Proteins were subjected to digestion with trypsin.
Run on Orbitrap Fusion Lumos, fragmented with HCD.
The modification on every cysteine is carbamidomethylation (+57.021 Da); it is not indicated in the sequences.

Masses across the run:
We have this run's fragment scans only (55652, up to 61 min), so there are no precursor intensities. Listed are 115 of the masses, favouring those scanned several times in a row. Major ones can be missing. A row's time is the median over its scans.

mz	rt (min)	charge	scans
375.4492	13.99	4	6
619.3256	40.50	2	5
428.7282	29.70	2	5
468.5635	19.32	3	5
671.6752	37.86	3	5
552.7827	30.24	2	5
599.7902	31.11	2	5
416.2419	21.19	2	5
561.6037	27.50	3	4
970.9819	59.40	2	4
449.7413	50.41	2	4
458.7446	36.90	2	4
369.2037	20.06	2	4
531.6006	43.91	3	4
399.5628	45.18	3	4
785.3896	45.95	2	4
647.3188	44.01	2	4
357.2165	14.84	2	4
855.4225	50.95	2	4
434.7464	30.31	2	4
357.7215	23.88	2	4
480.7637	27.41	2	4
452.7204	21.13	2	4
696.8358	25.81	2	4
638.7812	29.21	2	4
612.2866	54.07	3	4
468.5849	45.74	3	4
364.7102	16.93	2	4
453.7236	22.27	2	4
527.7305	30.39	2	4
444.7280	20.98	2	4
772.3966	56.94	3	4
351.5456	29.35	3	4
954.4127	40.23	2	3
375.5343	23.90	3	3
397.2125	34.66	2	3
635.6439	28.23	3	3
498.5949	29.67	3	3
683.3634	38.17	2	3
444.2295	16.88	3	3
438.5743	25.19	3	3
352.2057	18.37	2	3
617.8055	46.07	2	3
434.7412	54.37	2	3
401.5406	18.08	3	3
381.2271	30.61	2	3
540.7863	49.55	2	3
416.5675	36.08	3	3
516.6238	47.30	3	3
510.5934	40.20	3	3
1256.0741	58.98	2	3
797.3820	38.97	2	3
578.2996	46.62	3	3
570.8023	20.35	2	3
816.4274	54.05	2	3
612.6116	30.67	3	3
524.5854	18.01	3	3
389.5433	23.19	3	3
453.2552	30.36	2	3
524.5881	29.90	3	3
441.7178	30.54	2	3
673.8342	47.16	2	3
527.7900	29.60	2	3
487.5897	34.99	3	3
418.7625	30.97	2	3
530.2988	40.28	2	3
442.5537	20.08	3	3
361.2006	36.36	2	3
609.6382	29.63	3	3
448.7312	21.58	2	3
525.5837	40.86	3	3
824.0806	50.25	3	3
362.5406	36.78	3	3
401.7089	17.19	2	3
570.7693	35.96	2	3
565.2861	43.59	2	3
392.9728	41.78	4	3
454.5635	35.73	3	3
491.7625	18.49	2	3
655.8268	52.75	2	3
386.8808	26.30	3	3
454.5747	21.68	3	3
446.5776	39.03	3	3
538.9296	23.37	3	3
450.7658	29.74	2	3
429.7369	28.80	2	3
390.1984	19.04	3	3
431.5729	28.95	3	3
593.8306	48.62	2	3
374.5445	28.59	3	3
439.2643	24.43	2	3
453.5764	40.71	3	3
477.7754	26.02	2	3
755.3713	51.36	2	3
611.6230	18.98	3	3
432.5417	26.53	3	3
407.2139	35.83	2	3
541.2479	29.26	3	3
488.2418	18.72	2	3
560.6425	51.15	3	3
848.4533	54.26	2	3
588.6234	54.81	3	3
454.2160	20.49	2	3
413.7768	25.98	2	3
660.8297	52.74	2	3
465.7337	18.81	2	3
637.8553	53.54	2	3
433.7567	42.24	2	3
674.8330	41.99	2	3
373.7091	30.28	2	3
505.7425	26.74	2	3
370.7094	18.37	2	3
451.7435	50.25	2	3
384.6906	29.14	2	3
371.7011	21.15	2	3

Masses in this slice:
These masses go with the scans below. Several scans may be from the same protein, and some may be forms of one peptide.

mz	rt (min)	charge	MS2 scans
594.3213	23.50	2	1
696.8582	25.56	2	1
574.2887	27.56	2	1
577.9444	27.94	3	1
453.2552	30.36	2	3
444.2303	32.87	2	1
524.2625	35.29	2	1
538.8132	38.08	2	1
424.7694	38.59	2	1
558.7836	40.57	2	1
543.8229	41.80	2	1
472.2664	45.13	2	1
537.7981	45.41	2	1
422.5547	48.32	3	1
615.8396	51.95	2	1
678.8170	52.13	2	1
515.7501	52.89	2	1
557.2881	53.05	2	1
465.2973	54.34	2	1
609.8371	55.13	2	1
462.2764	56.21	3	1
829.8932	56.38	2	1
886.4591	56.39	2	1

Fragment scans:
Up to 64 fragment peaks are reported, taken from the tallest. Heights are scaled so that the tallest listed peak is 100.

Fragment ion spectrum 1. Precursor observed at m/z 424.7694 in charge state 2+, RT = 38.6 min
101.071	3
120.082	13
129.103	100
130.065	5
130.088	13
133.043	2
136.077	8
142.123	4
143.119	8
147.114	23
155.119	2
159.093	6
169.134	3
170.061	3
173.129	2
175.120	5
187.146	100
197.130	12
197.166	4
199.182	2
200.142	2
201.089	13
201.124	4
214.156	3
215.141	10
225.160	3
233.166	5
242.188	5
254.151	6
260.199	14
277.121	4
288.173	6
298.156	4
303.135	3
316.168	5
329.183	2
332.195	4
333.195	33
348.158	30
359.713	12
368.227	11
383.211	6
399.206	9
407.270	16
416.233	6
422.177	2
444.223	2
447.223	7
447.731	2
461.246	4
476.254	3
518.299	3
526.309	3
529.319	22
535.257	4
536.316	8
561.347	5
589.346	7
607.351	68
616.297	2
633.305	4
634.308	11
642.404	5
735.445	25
Fragment matches:
147.114,y1 +K
260.199,y2 +L
407.270,y3 +F
536.316,y4 +E
607.351,y5 +A
735.445,y6 +K
368.227,y6++
242.188,b2 +LK
129.103,y1-H2O
130.088,y1-NH3
518.299,y4-H2O
359.713,y6-NH3++
225.160,b2-NH3
329.183,int. KAE
348.158,int. AEF
461.246,int. AEFL
476.254,int. KAEF
120.082,imm. F
Best candidate: LKAEFLK - 99%

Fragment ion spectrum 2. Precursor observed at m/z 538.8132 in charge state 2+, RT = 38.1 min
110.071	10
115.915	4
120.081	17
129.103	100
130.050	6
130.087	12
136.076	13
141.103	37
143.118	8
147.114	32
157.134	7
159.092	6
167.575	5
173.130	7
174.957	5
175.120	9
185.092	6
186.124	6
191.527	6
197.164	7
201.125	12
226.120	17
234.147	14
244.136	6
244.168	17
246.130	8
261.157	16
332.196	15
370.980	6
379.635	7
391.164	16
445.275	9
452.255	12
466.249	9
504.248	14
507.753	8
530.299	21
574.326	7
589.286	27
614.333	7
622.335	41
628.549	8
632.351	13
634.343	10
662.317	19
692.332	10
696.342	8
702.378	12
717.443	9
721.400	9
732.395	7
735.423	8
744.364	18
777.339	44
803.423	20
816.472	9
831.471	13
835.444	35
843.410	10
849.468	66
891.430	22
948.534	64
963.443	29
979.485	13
Fragment matches:
147.114,y1 +K
261.157,y2 +N
332.196,y3 +A
445.275,y4 +L
721.400,y6 +EF
835.444,y7 +N
948.534,y8 +L
632.351,b5
816.472,b7 +LA
129.103,y1-H2O
130.087,y1-NH3
244.136,y2-NH3
466.249,y8-NH3++
614.333,b5-H2O
530.299,parent-NH3++
391.164,int. NEF
120.081,imm. F
Best candidate: KLNEFLANK - 99%

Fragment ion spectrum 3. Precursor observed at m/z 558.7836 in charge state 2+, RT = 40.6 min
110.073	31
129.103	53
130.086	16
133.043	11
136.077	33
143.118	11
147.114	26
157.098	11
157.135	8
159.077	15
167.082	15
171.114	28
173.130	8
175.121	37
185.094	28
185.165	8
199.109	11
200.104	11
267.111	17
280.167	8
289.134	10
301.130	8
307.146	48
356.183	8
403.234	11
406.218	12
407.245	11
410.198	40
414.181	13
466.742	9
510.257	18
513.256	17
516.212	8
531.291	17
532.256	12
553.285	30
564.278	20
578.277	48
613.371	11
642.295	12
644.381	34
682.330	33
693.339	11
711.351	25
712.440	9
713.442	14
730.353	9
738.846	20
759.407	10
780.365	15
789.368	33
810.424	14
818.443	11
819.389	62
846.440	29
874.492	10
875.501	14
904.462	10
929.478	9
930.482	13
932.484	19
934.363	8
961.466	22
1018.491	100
Fragment matches:
147.114,y1 +K
307.146,y2 +C
406.218,y3 +V
553.285,y4 +F
682.330,y5 +E
819.389,y6 +H
410.198,y6++
932.484,y7 +I
466.742,y7++
510.257,y8++ +S
185.094,b2 +PS
564.278,b5 +IHE
711.351,b6 +F
356.183,b6++
810.424,b7 +V
129.103,y1-H2O
130.086,y1-NH3
289.134,y2-H2O
167.082,b2-H2O
280.167,b3-H2O
693.339,b6-H2O
157.098,a2
414.181,int. HEF
110.073,imm. H
133.043,imm. C(cam)
Best candidate: PSIHEFVCK - 99%

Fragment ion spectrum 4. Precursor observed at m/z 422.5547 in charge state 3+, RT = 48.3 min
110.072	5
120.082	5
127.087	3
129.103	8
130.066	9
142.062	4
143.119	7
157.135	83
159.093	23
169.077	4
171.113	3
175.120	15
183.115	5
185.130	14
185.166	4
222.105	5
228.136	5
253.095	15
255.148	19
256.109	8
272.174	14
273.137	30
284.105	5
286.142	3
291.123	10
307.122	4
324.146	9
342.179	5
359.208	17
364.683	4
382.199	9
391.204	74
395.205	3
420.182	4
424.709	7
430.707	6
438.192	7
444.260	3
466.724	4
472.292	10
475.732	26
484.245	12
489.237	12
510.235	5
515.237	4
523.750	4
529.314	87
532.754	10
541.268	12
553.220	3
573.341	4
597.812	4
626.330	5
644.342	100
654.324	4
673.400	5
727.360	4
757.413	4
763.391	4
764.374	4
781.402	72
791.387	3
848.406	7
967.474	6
Fragment matches:
175.120,y1 +R
272.174,y2 +P
359.208,y3 +S
472.292,y4 +L
529.314,y5 +G
644.342,y6 +D
781.402,y7 +H
391.204,y7++
967.474,y8 +W
484.245,y8++
541.268,y9++ +N
597.812,y10++ +L
185.130,b2 +AL
255.148,y2-NH3
342.179,y3-NH3
228.136,y4-NH3++
626.330,y6-H2O
763.391,y7-H2O
764.374,y7-NH3
382.199,y7-H2O++
475.732,y8-NH3++
532.754,y9-NH3++
157.135,a2
143.119,int. GL-CO
171.113,int. GL
253.095,int. HD
286.142,int. DGL
324.146,int. WH
438.192,int. NWH
553.220,int. NWHD
110.072,imm. H
159.093,imm. W
Best candidate: ALNWHDGLSPR - 99%

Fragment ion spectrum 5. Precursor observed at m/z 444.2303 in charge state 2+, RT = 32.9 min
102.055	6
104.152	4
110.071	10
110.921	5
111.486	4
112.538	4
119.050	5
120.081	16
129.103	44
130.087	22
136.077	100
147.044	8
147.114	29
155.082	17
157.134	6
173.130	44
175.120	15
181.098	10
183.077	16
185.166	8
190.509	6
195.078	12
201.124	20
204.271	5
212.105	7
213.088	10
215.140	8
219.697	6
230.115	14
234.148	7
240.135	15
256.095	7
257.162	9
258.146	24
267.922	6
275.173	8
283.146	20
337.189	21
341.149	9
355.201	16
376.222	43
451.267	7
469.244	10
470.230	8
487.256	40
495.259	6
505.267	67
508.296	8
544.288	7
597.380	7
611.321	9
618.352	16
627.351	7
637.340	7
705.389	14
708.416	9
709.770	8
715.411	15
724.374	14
Fragment matches:
147.114,y1 +K
275.173,y2 +Q
376.222,y3 +T
505.267,y4 +E
618.352,y5 +L
705.389,y6 +S
183.077,b2 +[Gln->pyro-Glu]-QA
129.103,y1-H2O
130.087,y1-NH3
257.162,y2-H2O
258.146,y2-NH3
487.256,y4-H2O
155.082,a2
102.055,imm. E
Best candidate: [Gln->pyro-Glu]-QASLETQK - 99%

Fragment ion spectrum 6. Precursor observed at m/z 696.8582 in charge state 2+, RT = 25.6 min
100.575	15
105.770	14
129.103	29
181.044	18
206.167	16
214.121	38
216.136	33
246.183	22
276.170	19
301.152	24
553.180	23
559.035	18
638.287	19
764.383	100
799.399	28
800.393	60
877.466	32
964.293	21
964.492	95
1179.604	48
Fragment matches:
246.183,y2 +VK
764.383,y7
877.466,y8 +I
964.492,y9 +S
1179.604,y11 +SQ
214.121,b2 +VN
301.152,b3 +S
129.103,y1-H2O
Best candidate: VNSQSISSSQEVK - 99%

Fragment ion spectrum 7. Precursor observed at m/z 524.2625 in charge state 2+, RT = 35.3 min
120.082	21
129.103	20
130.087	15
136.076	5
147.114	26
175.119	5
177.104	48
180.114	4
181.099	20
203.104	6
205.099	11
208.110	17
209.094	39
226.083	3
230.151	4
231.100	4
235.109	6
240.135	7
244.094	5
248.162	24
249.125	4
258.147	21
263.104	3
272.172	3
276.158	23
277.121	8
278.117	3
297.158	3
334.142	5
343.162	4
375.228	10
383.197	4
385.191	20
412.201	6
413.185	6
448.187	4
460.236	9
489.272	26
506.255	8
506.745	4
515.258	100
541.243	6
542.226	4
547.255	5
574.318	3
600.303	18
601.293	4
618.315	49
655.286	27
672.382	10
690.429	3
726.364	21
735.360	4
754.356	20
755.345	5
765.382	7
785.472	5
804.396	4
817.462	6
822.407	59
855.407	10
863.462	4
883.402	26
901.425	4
Fragment matches:
147.114,y1 +K
276.158,y2 +E
375.228,y3 +V
489.272,y4 +N
618.315,y5 +E
765.382,y6 +F
383.197,y6++
822.407,y7 +G
460.236,y8++ +P
129.103,y1-H2O
130.087,y1-NH3
258.147,y2-H2O
600.303,y5-H2O
601.293,y5-NH3
804.396,y7-H2O
208.110,b2-H2O
209.094,b2-NH3
412.201,b4-H2O
413.185,b4-NH3
541.243,b5-H2O
542.226,b5-NH3
655.286,b6-H2O
754.356,b7-H2O
755.345,b7-NH3
883.402,b8-H2O
515.258,parent-H2O++
177.104,int. GF-CO
205.099,int. GF
226.083,int. EN-H2O
244.094,int. EN
249.125,int. FE-CO
277.121,int. FE
334.142,int. GFE
343.162,int. ENV
448.187,int. GFEN
120.082,imm. F
Best candidate: QPGFENVEK - 99%

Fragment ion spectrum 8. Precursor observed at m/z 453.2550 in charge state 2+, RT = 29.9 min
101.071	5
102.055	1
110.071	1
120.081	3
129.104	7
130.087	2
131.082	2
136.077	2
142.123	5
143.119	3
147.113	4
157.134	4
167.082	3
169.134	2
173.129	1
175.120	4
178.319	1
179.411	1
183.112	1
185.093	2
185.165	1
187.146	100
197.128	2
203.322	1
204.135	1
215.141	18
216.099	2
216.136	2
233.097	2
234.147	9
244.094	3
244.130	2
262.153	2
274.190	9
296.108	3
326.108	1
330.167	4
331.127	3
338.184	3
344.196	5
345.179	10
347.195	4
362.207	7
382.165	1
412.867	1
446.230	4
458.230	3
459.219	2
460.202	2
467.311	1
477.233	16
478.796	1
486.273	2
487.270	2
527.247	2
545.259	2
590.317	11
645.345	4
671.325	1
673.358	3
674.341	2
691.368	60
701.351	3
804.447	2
Fragment matches:
147.113,y1 +K
234.147,y2 +S
362.207,y3 +Q
477.233,y4 +D
590.317,y5 +L
691.368,y6 +T
804.447,y7 +I
215.141,b2 +TI
129.104,y1-H2O
130.087,y1-NH3
216.136,y2-H2O
344.196,y3-H2O
345.179,y3-NH3
459.219,y4-H2O
460.202,y4-NH3
673.358,y6-H2O
674.341,y6-NH3
197.128,b2-H2O
187.146,a2
216.099,int. QS
244.094,int. DQ
330.167,int. TLD
331.127,int. DQS
458.230,int. TLDQ
101.071,imm. Q
Best candidate: TITLDQSK - 99%

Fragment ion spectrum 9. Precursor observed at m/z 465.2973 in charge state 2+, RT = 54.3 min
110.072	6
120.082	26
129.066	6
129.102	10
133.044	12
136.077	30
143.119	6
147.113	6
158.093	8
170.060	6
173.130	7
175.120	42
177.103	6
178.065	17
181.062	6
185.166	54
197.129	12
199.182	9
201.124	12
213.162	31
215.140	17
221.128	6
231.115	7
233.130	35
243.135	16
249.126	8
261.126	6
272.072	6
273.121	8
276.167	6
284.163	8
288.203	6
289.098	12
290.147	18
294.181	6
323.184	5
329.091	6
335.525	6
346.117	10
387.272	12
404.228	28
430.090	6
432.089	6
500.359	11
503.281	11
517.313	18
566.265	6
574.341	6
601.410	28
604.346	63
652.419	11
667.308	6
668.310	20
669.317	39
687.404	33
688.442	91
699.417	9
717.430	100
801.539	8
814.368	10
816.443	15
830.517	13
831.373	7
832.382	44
Fragment matches:
175.120,y1 +R
276.167,y2 +T
404.228,y4 +GA
517.313,y5 +L
604.346,y6 +S
717.430,y7 +L
830.517,y8 +L
213.162,b2 +VL
158.093,y1-NH3
699.417,y7-H2O
185.166,a2
Best candidate: VLLSLGATR - 99%

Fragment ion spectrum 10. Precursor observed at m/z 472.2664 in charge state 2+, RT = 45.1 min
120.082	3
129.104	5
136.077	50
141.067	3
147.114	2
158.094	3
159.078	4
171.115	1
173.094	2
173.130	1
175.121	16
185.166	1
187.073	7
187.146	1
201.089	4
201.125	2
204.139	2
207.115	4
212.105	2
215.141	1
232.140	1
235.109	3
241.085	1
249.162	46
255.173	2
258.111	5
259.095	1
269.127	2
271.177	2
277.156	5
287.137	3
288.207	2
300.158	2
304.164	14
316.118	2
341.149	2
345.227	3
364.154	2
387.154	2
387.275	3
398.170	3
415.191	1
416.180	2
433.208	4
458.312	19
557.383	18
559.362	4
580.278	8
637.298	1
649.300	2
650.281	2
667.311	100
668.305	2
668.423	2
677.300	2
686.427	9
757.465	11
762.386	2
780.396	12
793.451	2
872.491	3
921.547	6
Fragment matches:
175.121,y1 +R
288.207,y2 +L
387.275,y3 +V
458.312,y4 +A
557.383,y5 +V
686.427,y6 +E
757.465,y7 +A
872.491,y8 +D
187.073,b2 +AD
258.111,b3 +A
387.154,b4 +E
158.094,y1-NH3
271.177,y2-NH3
159.078,a2
300.158,int. AEV
316.118,int. DAE
Best candidate: ADAEVAVLR - 99%
Probably co-isolated: YISFEER (2+), giving b2 277.156, y2 304.164, y3 433.208, y4 580.278, y5 667.311, y6 780.396

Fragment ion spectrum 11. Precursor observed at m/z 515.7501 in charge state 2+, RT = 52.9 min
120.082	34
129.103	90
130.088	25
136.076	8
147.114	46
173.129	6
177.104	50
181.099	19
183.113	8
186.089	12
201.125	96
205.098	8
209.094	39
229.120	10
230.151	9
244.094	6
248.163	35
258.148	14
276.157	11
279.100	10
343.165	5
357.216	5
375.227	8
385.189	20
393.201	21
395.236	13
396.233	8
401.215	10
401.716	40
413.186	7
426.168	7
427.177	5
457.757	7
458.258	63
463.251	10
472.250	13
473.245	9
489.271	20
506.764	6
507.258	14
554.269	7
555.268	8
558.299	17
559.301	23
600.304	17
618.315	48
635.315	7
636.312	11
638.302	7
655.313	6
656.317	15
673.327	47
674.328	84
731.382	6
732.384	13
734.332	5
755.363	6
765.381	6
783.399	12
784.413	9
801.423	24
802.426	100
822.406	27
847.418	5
Relative to scan 7, this peptide measures about 17.02 Da lighter. Shared peaks include that scan's y1, y2, y3, y4, y5, y6 and y7.
Fragment matches:
147.114,y1 +K
276.157,y2 +E
375.227,y3 +V
489.271,y4 +N
618.315,y5 +E
765.381,y6 +F
822.406,y7 +G
209.094,b2 +[Gln->pyro-Glu]-QP
413.186,b4 +GF
129.103,y1-H2O
130.088,y1-NH3
258.148,y2-H2O
357.216,y3-H2O
600.304,y5-H2O
181.099,a2
385.189,a4
343.165,int. ENV
120.082,imm. F
Best candidate: [Gln->pyro-Glu]-QPGFENVEK - 99%

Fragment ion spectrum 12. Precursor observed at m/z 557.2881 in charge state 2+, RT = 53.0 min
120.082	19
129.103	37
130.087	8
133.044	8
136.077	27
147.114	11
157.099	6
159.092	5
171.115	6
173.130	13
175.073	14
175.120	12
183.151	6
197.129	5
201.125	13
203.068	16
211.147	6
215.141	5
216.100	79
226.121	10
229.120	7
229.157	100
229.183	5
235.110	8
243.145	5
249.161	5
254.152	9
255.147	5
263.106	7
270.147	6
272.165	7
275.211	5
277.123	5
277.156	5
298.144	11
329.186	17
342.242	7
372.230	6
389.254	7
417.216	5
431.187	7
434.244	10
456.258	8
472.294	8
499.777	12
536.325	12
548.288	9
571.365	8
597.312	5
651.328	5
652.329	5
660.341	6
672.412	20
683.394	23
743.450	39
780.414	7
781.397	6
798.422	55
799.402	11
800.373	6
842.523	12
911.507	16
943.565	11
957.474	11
Fragment matches:
147.114,y1 +K
275.211,y2 +K
389.254,y3 +N
536.325,y4 +F
683.394,y5 +F
798.422,y6 +D
911.507,y7 +L
456.258,y7++
499.777,y8++ +S
203.068,b2 +DS
129.103,y1-H2O
130.087,y1-NH3
372.230,y3-NH3
780.414,y6-H2O
781.397,y6-NH3
298.144,b3-H2O
175.073,a2
548.288,parent-H2O++
120.082,imm. F
Best candidate: DSLDFFNKK - 99%

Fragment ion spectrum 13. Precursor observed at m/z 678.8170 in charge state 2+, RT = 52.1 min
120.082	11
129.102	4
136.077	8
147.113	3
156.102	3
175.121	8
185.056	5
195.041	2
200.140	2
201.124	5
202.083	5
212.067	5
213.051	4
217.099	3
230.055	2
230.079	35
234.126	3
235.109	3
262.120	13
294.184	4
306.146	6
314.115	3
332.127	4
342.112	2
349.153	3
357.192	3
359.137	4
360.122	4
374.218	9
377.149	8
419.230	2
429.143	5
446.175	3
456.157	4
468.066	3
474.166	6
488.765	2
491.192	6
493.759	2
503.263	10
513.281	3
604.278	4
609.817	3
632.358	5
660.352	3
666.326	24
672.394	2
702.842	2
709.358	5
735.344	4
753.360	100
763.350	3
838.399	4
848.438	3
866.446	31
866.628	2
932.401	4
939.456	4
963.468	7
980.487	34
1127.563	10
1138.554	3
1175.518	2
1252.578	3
Fragment matches:
175.121,y1 +R
374.218,y3 +QA
503.263,y4 +E
666.326,y5 +Y
753.360,y6 +S
866.446,y7 +I
980.487,y8 +N
1127.563,y9 +F
230.079,b2 +DN
377.149,b3 +F
491.192,b4 +N
604.278,b5 +I
357.192,y3-NH3
735.344,y6-H2O
848.438,y7-H2O
963.468,y8-NH3
212.067,b2-H2O
213.051,b2-NH3
359.137,b3-H2O
360.122,b3-NH3
474.166,b4-NH3
202.083,a2
349.153,a3
201.124,int. IS
234.126,int. NF-CO
262.120,int. NF
120.082,imm. F
136.077,imm. Y
Best candidate: DNFNISYEQAR - 99%

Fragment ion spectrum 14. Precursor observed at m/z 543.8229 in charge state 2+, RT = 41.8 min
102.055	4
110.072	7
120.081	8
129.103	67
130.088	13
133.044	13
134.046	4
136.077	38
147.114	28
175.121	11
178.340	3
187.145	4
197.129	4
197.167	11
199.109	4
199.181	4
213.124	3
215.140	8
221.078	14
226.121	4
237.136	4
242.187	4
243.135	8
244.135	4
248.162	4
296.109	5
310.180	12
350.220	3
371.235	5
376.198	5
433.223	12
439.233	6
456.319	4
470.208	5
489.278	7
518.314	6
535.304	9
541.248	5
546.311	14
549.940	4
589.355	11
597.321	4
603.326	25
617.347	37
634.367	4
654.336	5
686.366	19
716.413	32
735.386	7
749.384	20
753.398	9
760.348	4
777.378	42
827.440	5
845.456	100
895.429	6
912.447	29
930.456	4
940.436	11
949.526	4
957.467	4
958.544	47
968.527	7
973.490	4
Fragment matches:
175.121,y1 +R
376.198,y3 +SN
489.278,y4 +L
603.326,y5 +N
716.413,y6 +I
845.456,y7 +E
958.544,y8 +I
242.187,b2 +KI
371.235,b3 +E
827.440,y7-H2O
535.304,parent-NH3++
102.055,imm. E
Best candidate: KIEINLSNR - 99%
Probably co-isolated: RFEIACYK (2+), giving y1 147.114, y2 310.180, b3 433.223, y4 541.248, b4 546.311, b5 617.347, y5 654.336, b6 777.378

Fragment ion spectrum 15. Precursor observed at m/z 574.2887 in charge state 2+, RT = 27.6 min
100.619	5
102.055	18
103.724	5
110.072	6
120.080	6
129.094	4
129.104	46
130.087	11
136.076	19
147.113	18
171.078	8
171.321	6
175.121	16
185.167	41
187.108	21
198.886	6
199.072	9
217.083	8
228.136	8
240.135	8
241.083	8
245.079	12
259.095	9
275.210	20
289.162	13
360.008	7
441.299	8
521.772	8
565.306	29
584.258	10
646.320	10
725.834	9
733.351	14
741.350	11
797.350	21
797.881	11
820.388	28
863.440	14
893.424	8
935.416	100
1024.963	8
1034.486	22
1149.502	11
Fragment matches:
175.121,y1 +R
289.162,y2 +N
646.320,y5 +EVE
733.351,y6 +S
820.388,y7 +S
935.416,y8 +D
1034.486,y9 +V
185.167,a2
102.055,imm. E
Best candidate: IVDSSEVENR - 99%

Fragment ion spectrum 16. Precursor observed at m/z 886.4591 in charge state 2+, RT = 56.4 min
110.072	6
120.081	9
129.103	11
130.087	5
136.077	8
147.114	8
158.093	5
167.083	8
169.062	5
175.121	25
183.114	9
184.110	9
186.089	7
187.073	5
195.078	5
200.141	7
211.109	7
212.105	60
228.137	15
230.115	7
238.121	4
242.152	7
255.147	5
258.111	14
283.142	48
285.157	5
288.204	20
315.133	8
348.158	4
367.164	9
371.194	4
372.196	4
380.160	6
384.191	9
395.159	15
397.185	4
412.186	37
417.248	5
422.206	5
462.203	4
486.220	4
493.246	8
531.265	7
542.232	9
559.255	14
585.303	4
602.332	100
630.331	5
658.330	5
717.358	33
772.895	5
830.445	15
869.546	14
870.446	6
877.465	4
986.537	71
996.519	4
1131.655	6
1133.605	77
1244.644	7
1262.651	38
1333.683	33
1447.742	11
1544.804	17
Fragment matches:
175.121,y1 +R
288.204,y2 +L
417.248,y3 +E
602.332,y5 +GQ
717.358,y6 +D
830.445,y7 +I
986.537,y9 +VG
1133.605,y10 +F
1262.651,y11 +E
1333.683,y12 +A
1447.742,y13 +N
772.895,y14++ +P
228.137,b2 +LN
158.093,y1-NH3
585.303,y5-NH3
870.446,y8-NH3
1244.644,y11-H2O
211.109,b2-NH3
422.206,b4-NH3
493.246,b5-NH3
200.141,a2
184.110,int. NP-CO
186.089,int. NA
212.105,int. NP
230.115,int. QE-CO
258.111,int. QE
283.142,int. PNA
315.133,int. NAE
348.158,int. AEF
371.194,int. QEL
397.185,int. NPNA
412.186,int. PNAE
462.203,int. NAEF
559.255,int. PNAEF
658.330,int. PNAEFV
120.081,imm. F
Best candidate: LNPNAEFVGIDGQELR - 99%

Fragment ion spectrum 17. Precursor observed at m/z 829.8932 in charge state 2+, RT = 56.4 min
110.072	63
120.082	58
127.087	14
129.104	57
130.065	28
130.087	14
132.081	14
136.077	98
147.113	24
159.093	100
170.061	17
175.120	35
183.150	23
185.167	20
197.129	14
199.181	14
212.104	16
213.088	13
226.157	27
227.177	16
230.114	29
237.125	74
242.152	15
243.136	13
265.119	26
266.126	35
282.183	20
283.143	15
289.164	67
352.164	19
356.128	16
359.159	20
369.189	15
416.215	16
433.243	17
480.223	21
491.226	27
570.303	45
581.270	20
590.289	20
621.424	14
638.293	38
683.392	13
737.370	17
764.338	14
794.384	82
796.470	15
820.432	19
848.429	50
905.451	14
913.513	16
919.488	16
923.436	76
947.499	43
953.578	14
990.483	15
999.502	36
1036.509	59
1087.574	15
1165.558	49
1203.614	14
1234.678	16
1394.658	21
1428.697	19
Fragment matches:
175.120,y1 +R
289.164,y2 +N
491.226,y4 +SD
590.289,y5 +V
737.370,y6 +F
794.384,y7 +G
923.436,y8 +E
1036.509,y9 +I
1165.558,y10 +E
1394.658,y12 +TQ
265.119,b2 +TY
237.125,a2
359.159,int. TQE
120.082,imm. F
136.077,imm. Y
Best candidate: TYTQEIEGFVSDNR - 99%

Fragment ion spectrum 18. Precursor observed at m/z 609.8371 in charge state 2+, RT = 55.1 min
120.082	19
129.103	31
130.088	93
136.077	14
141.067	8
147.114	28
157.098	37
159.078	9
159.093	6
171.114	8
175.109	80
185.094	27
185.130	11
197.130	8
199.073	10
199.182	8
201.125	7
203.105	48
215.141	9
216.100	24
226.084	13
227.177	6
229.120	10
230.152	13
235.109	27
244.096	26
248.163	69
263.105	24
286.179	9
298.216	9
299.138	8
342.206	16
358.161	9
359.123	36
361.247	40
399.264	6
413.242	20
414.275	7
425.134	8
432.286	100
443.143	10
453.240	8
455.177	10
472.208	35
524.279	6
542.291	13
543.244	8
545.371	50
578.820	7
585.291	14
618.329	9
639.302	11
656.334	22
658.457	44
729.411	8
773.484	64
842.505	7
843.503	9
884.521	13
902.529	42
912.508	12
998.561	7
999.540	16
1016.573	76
Fragment matches:
147.114,y1 +K
248.163,y2 +T
361.247,y3 +L
432.286,y4 +A
545.371,y5 +I
658.457,y6 +L
773.484,y7 +D
902.529,y8 +E
1016.573,y9 +N
203.105,b2 +TT
129.103,y1-H2O
130.088,y1-NH3
230.152,y2-H2O
414.275,y4-H2O
884.521,y8-H2O
998.561,y9-H2O
999.540,y9-NH3
185.094,b2-H2O
299.138,b3-H2O
175.109,a2
185.130,int. IA
197.130,int. LT-H2O
199.182,int. LI-CO
201.125,int. DL-CO
215.141,int. LT
216.100,int. TN
226.084,int. NE-H2O
227.177,int. LI
229.120,int. DL
244.096,int. NE
286.179,int. ALT
298.216,int. LIA
342.206,int. DLI
358.161,int. EDL
359.123,int. NED
399.264,int. IALT
413.242,int. DLIA
472.208,int. NEDL
Best candidate: TTNEDLIALTK - 99%

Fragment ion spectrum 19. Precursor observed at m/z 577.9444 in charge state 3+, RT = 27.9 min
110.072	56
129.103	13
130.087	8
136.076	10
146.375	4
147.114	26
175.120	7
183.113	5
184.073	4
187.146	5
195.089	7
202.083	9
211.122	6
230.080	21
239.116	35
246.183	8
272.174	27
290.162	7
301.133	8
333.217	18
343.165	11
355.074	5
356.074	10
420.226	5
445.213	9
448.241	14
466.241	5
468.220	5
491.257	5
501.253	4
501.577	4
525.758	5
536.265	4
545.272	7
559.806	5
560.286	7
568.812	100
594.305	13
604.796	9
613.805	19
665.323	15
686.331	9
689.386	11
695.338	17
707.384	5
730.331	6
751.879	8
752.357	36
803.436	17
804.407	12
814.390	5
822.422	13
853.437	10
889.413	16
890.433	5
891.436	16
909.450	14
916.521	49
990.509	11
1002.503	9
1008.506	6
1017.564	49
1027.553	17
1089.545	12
Fragment matches:
175.120,y1 +R
491.257,y4 +STQ
665.323,y6 +SS
752.357,y7 +S
889.413,y8 +H
445.213,y8++
1002.503,y9 +L
1089.545,y10 +S
545.272,y10++
613.805,y11++ +H
695.338,y12++ +Y
751.879,y13++ +L
230.080,b2 +ND
343.165,b3 +L
730.331,b6 +YHS
560.286,y5-H2O
536.265,y10-H2O++
604.796,y11-H2O++
686.331,y12-H2O++
202.083,a2
501.253,int. LYHS
110.072,imm. H
136.076,imm. Y
Best candidate: NDLYHSLHSSSSTQR - 99%
Probably co-isolated: HTLNQIDSVK (2+), giving y1 147.114, b2 239.116, y2 246.183, y3 333.217, y4 448.241, b4 466.241, b5 594.305, y6 689.386, y7 803.436, b7 822.422, b8 909.450, y8 916.521, y9 1017.564

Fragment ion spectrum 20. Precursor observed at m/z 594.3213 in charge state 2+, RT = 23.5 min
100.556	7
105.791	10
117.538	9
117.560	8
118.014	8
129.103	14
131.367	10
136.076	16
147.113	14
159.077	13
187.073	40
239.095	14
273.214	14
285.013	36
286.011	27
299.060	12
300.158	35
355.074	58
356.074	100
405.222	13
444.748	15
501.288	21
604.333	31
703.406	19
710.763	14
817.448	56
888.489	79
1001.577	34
Fragment matches:
147.113,y1 +K
604.333,y5
703.406,y6 +V
817.448,y7 +N
888.489,y8 +A
444.748,y8++
1001.577,y9 +L
501.288,y9++
187.073,b2 +GE
300.158,b3 +L
129.103,y1-H2O
159.077,a2
Best candidate: GELANVEEAKK - 99%

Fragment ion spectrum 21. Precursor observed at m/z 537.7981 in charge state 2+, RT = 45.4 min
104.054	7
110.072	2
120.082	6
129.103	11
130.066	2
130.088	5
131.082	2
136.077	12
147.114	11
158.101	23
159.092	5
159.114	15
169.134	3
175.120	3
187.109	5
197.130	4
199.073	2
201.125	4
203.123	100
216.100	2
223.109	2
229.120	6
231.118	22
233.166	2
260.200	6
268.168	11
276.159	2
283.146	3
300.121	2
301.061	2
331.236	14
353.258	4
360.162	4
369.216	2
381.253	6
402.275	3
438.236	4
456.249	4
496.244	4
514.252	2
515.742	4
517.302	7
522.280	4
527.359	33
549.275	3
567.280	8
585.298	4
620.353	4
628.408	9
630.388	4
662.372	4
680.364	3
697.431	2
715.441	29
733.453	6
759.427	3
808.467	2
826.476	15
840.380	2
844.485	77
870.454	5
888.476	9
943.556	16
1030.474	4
Fragment matches:
147.114,y1 +K
260.200,y2 +I
331.236,y3 +A
527.359,y5 +PV
628.408,y6 +T
715.441,y7 +S
844.485,y8 +E
943.556,y9 +V
231.118,b2 +MV
360.162,b3 +E
129.103,y1-H2O
130.088,y1-NH3
697.431,y7-H2O
826.476,y8-H2O
203.123,a2
169.134,int. PV-CO
197.130,int. PV
201.125,int. VE-CO
229.120,int. VE
268.168,int. PVA
369.216,int. TPVA
381.253,int. PVAI
104.054,imm. M
Best candidate: MVESTPVAIK - 90%

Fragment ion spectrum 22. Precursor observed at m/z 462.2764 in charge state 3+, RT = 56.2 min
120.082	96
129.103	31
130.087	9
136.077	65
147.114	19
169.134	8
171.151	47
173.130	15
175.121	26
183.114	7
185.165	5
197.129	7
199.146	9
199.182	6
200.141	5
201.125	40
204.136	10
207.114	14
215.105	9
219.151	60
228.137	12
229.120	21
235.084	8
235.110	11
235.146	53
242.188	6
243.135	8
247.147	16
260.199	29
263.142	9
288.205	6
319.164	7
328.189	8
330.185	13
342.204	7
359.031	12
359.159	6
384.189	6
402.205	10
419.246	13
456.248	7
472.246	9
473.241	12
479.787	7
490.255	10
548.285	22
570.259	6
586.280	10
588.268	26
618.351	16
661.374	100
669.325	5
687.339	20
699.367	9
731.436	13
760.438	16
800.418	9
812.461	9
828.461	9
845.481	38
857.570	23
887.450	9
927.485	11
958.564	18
Fragment matches:
147.114,y1 +K
260.199,y2 +L
490.255,y4 +DD
618.351,y5 +K
731.436,y6 +I
845.481,y7 +N
958.564,y8 +I
479.787,y8++
199.146,b2 +VV
129.103,y1-H2O
130.087,y1-NH3
242.188,y2-H2O
472.246,y4-H2O
171.151,a2
328.189,int. VDL
342.204,int. DLI
359.159,int. KDD
456.248,int. DLIN
Best candidate: VVDLINIKDDLK - 99%

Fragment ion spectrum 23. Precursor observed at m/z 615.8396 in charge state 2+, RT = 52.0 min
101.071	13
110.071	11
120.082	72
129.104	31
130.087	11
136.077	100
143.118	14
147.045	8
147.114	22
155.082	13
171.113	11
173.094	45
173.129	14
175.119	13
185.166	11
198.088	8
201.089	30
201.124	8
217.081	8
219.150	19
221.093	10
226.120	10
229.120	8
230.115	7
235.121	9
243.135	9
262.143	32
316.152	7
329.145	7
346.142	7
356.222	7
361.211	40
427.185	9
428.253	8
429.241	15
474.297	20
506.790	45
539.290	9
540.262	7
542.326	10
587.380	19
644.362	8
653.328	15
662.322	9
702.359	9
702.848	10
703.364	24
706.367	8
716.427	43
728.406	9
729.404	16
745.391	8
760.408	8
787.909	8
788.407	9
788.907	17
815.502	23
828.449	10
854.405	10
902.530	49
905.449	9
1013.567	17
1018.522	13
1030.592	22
Fragment matches:
147.114,y1 +K
262.143,y2 +D
361.211,y3 +V
474.297,y4 +I
587.380,y5 +L
716.427,y6 +E
815.502,y7 +V
902.530,y8 +S
1030.592,y9 +Q
201.089,b2 +AE
329.145,b3 +Q
129.104,y1-H2O
130.087,y1-NH3
1013.567,y9-NH3
506.790,y9-H2O++
173.094,a2
316.152,int. SVE
356.222,int. ELI
429.241,int. SVEL
101.071,imm. Q
Best candidate: AEQSVELIVDK - 99%

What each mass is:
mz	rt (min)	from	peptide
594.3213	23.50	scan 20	GELANVEEAKK
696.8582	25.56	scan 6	VNSQSISSSQEVK
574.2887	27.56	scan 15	IVDSSEVENR
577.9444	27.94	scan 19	NDLYHSLHSSSSTQR
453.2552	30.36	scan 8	TITLDQSK
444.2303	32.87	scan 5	[Gln->pyro-Glu]-QASLETQK
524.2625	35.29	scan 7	QPGFENVEK
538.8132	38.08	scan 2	KLNEFLANK
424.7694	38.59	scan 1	LKAEFLK
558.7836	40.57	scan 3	PSIHEFVCK
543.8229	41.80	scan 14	KIEINLSNR
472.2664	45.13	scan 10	ADAEVAVLR
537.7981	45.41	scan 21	MVESTPVAIK
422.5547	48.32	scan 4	ALNWHDGLSPR
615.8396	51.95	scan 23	AEQSVELIVDK
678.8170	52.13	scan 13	DNFNISYEQAR
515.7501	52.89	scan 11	[Gln->pyro-Glu]-QPGFENVEK
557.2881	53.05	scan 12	DSLDFFNKK
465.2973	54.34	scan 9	VLLSLGATR
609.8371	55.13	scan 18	TTNEDLIALTK
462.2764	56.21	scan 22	VVDLINIKDDLK
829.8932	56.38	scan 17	TYTQEIEGFVSDNR
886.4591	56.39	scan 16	LNPNAEFVGIDGQELR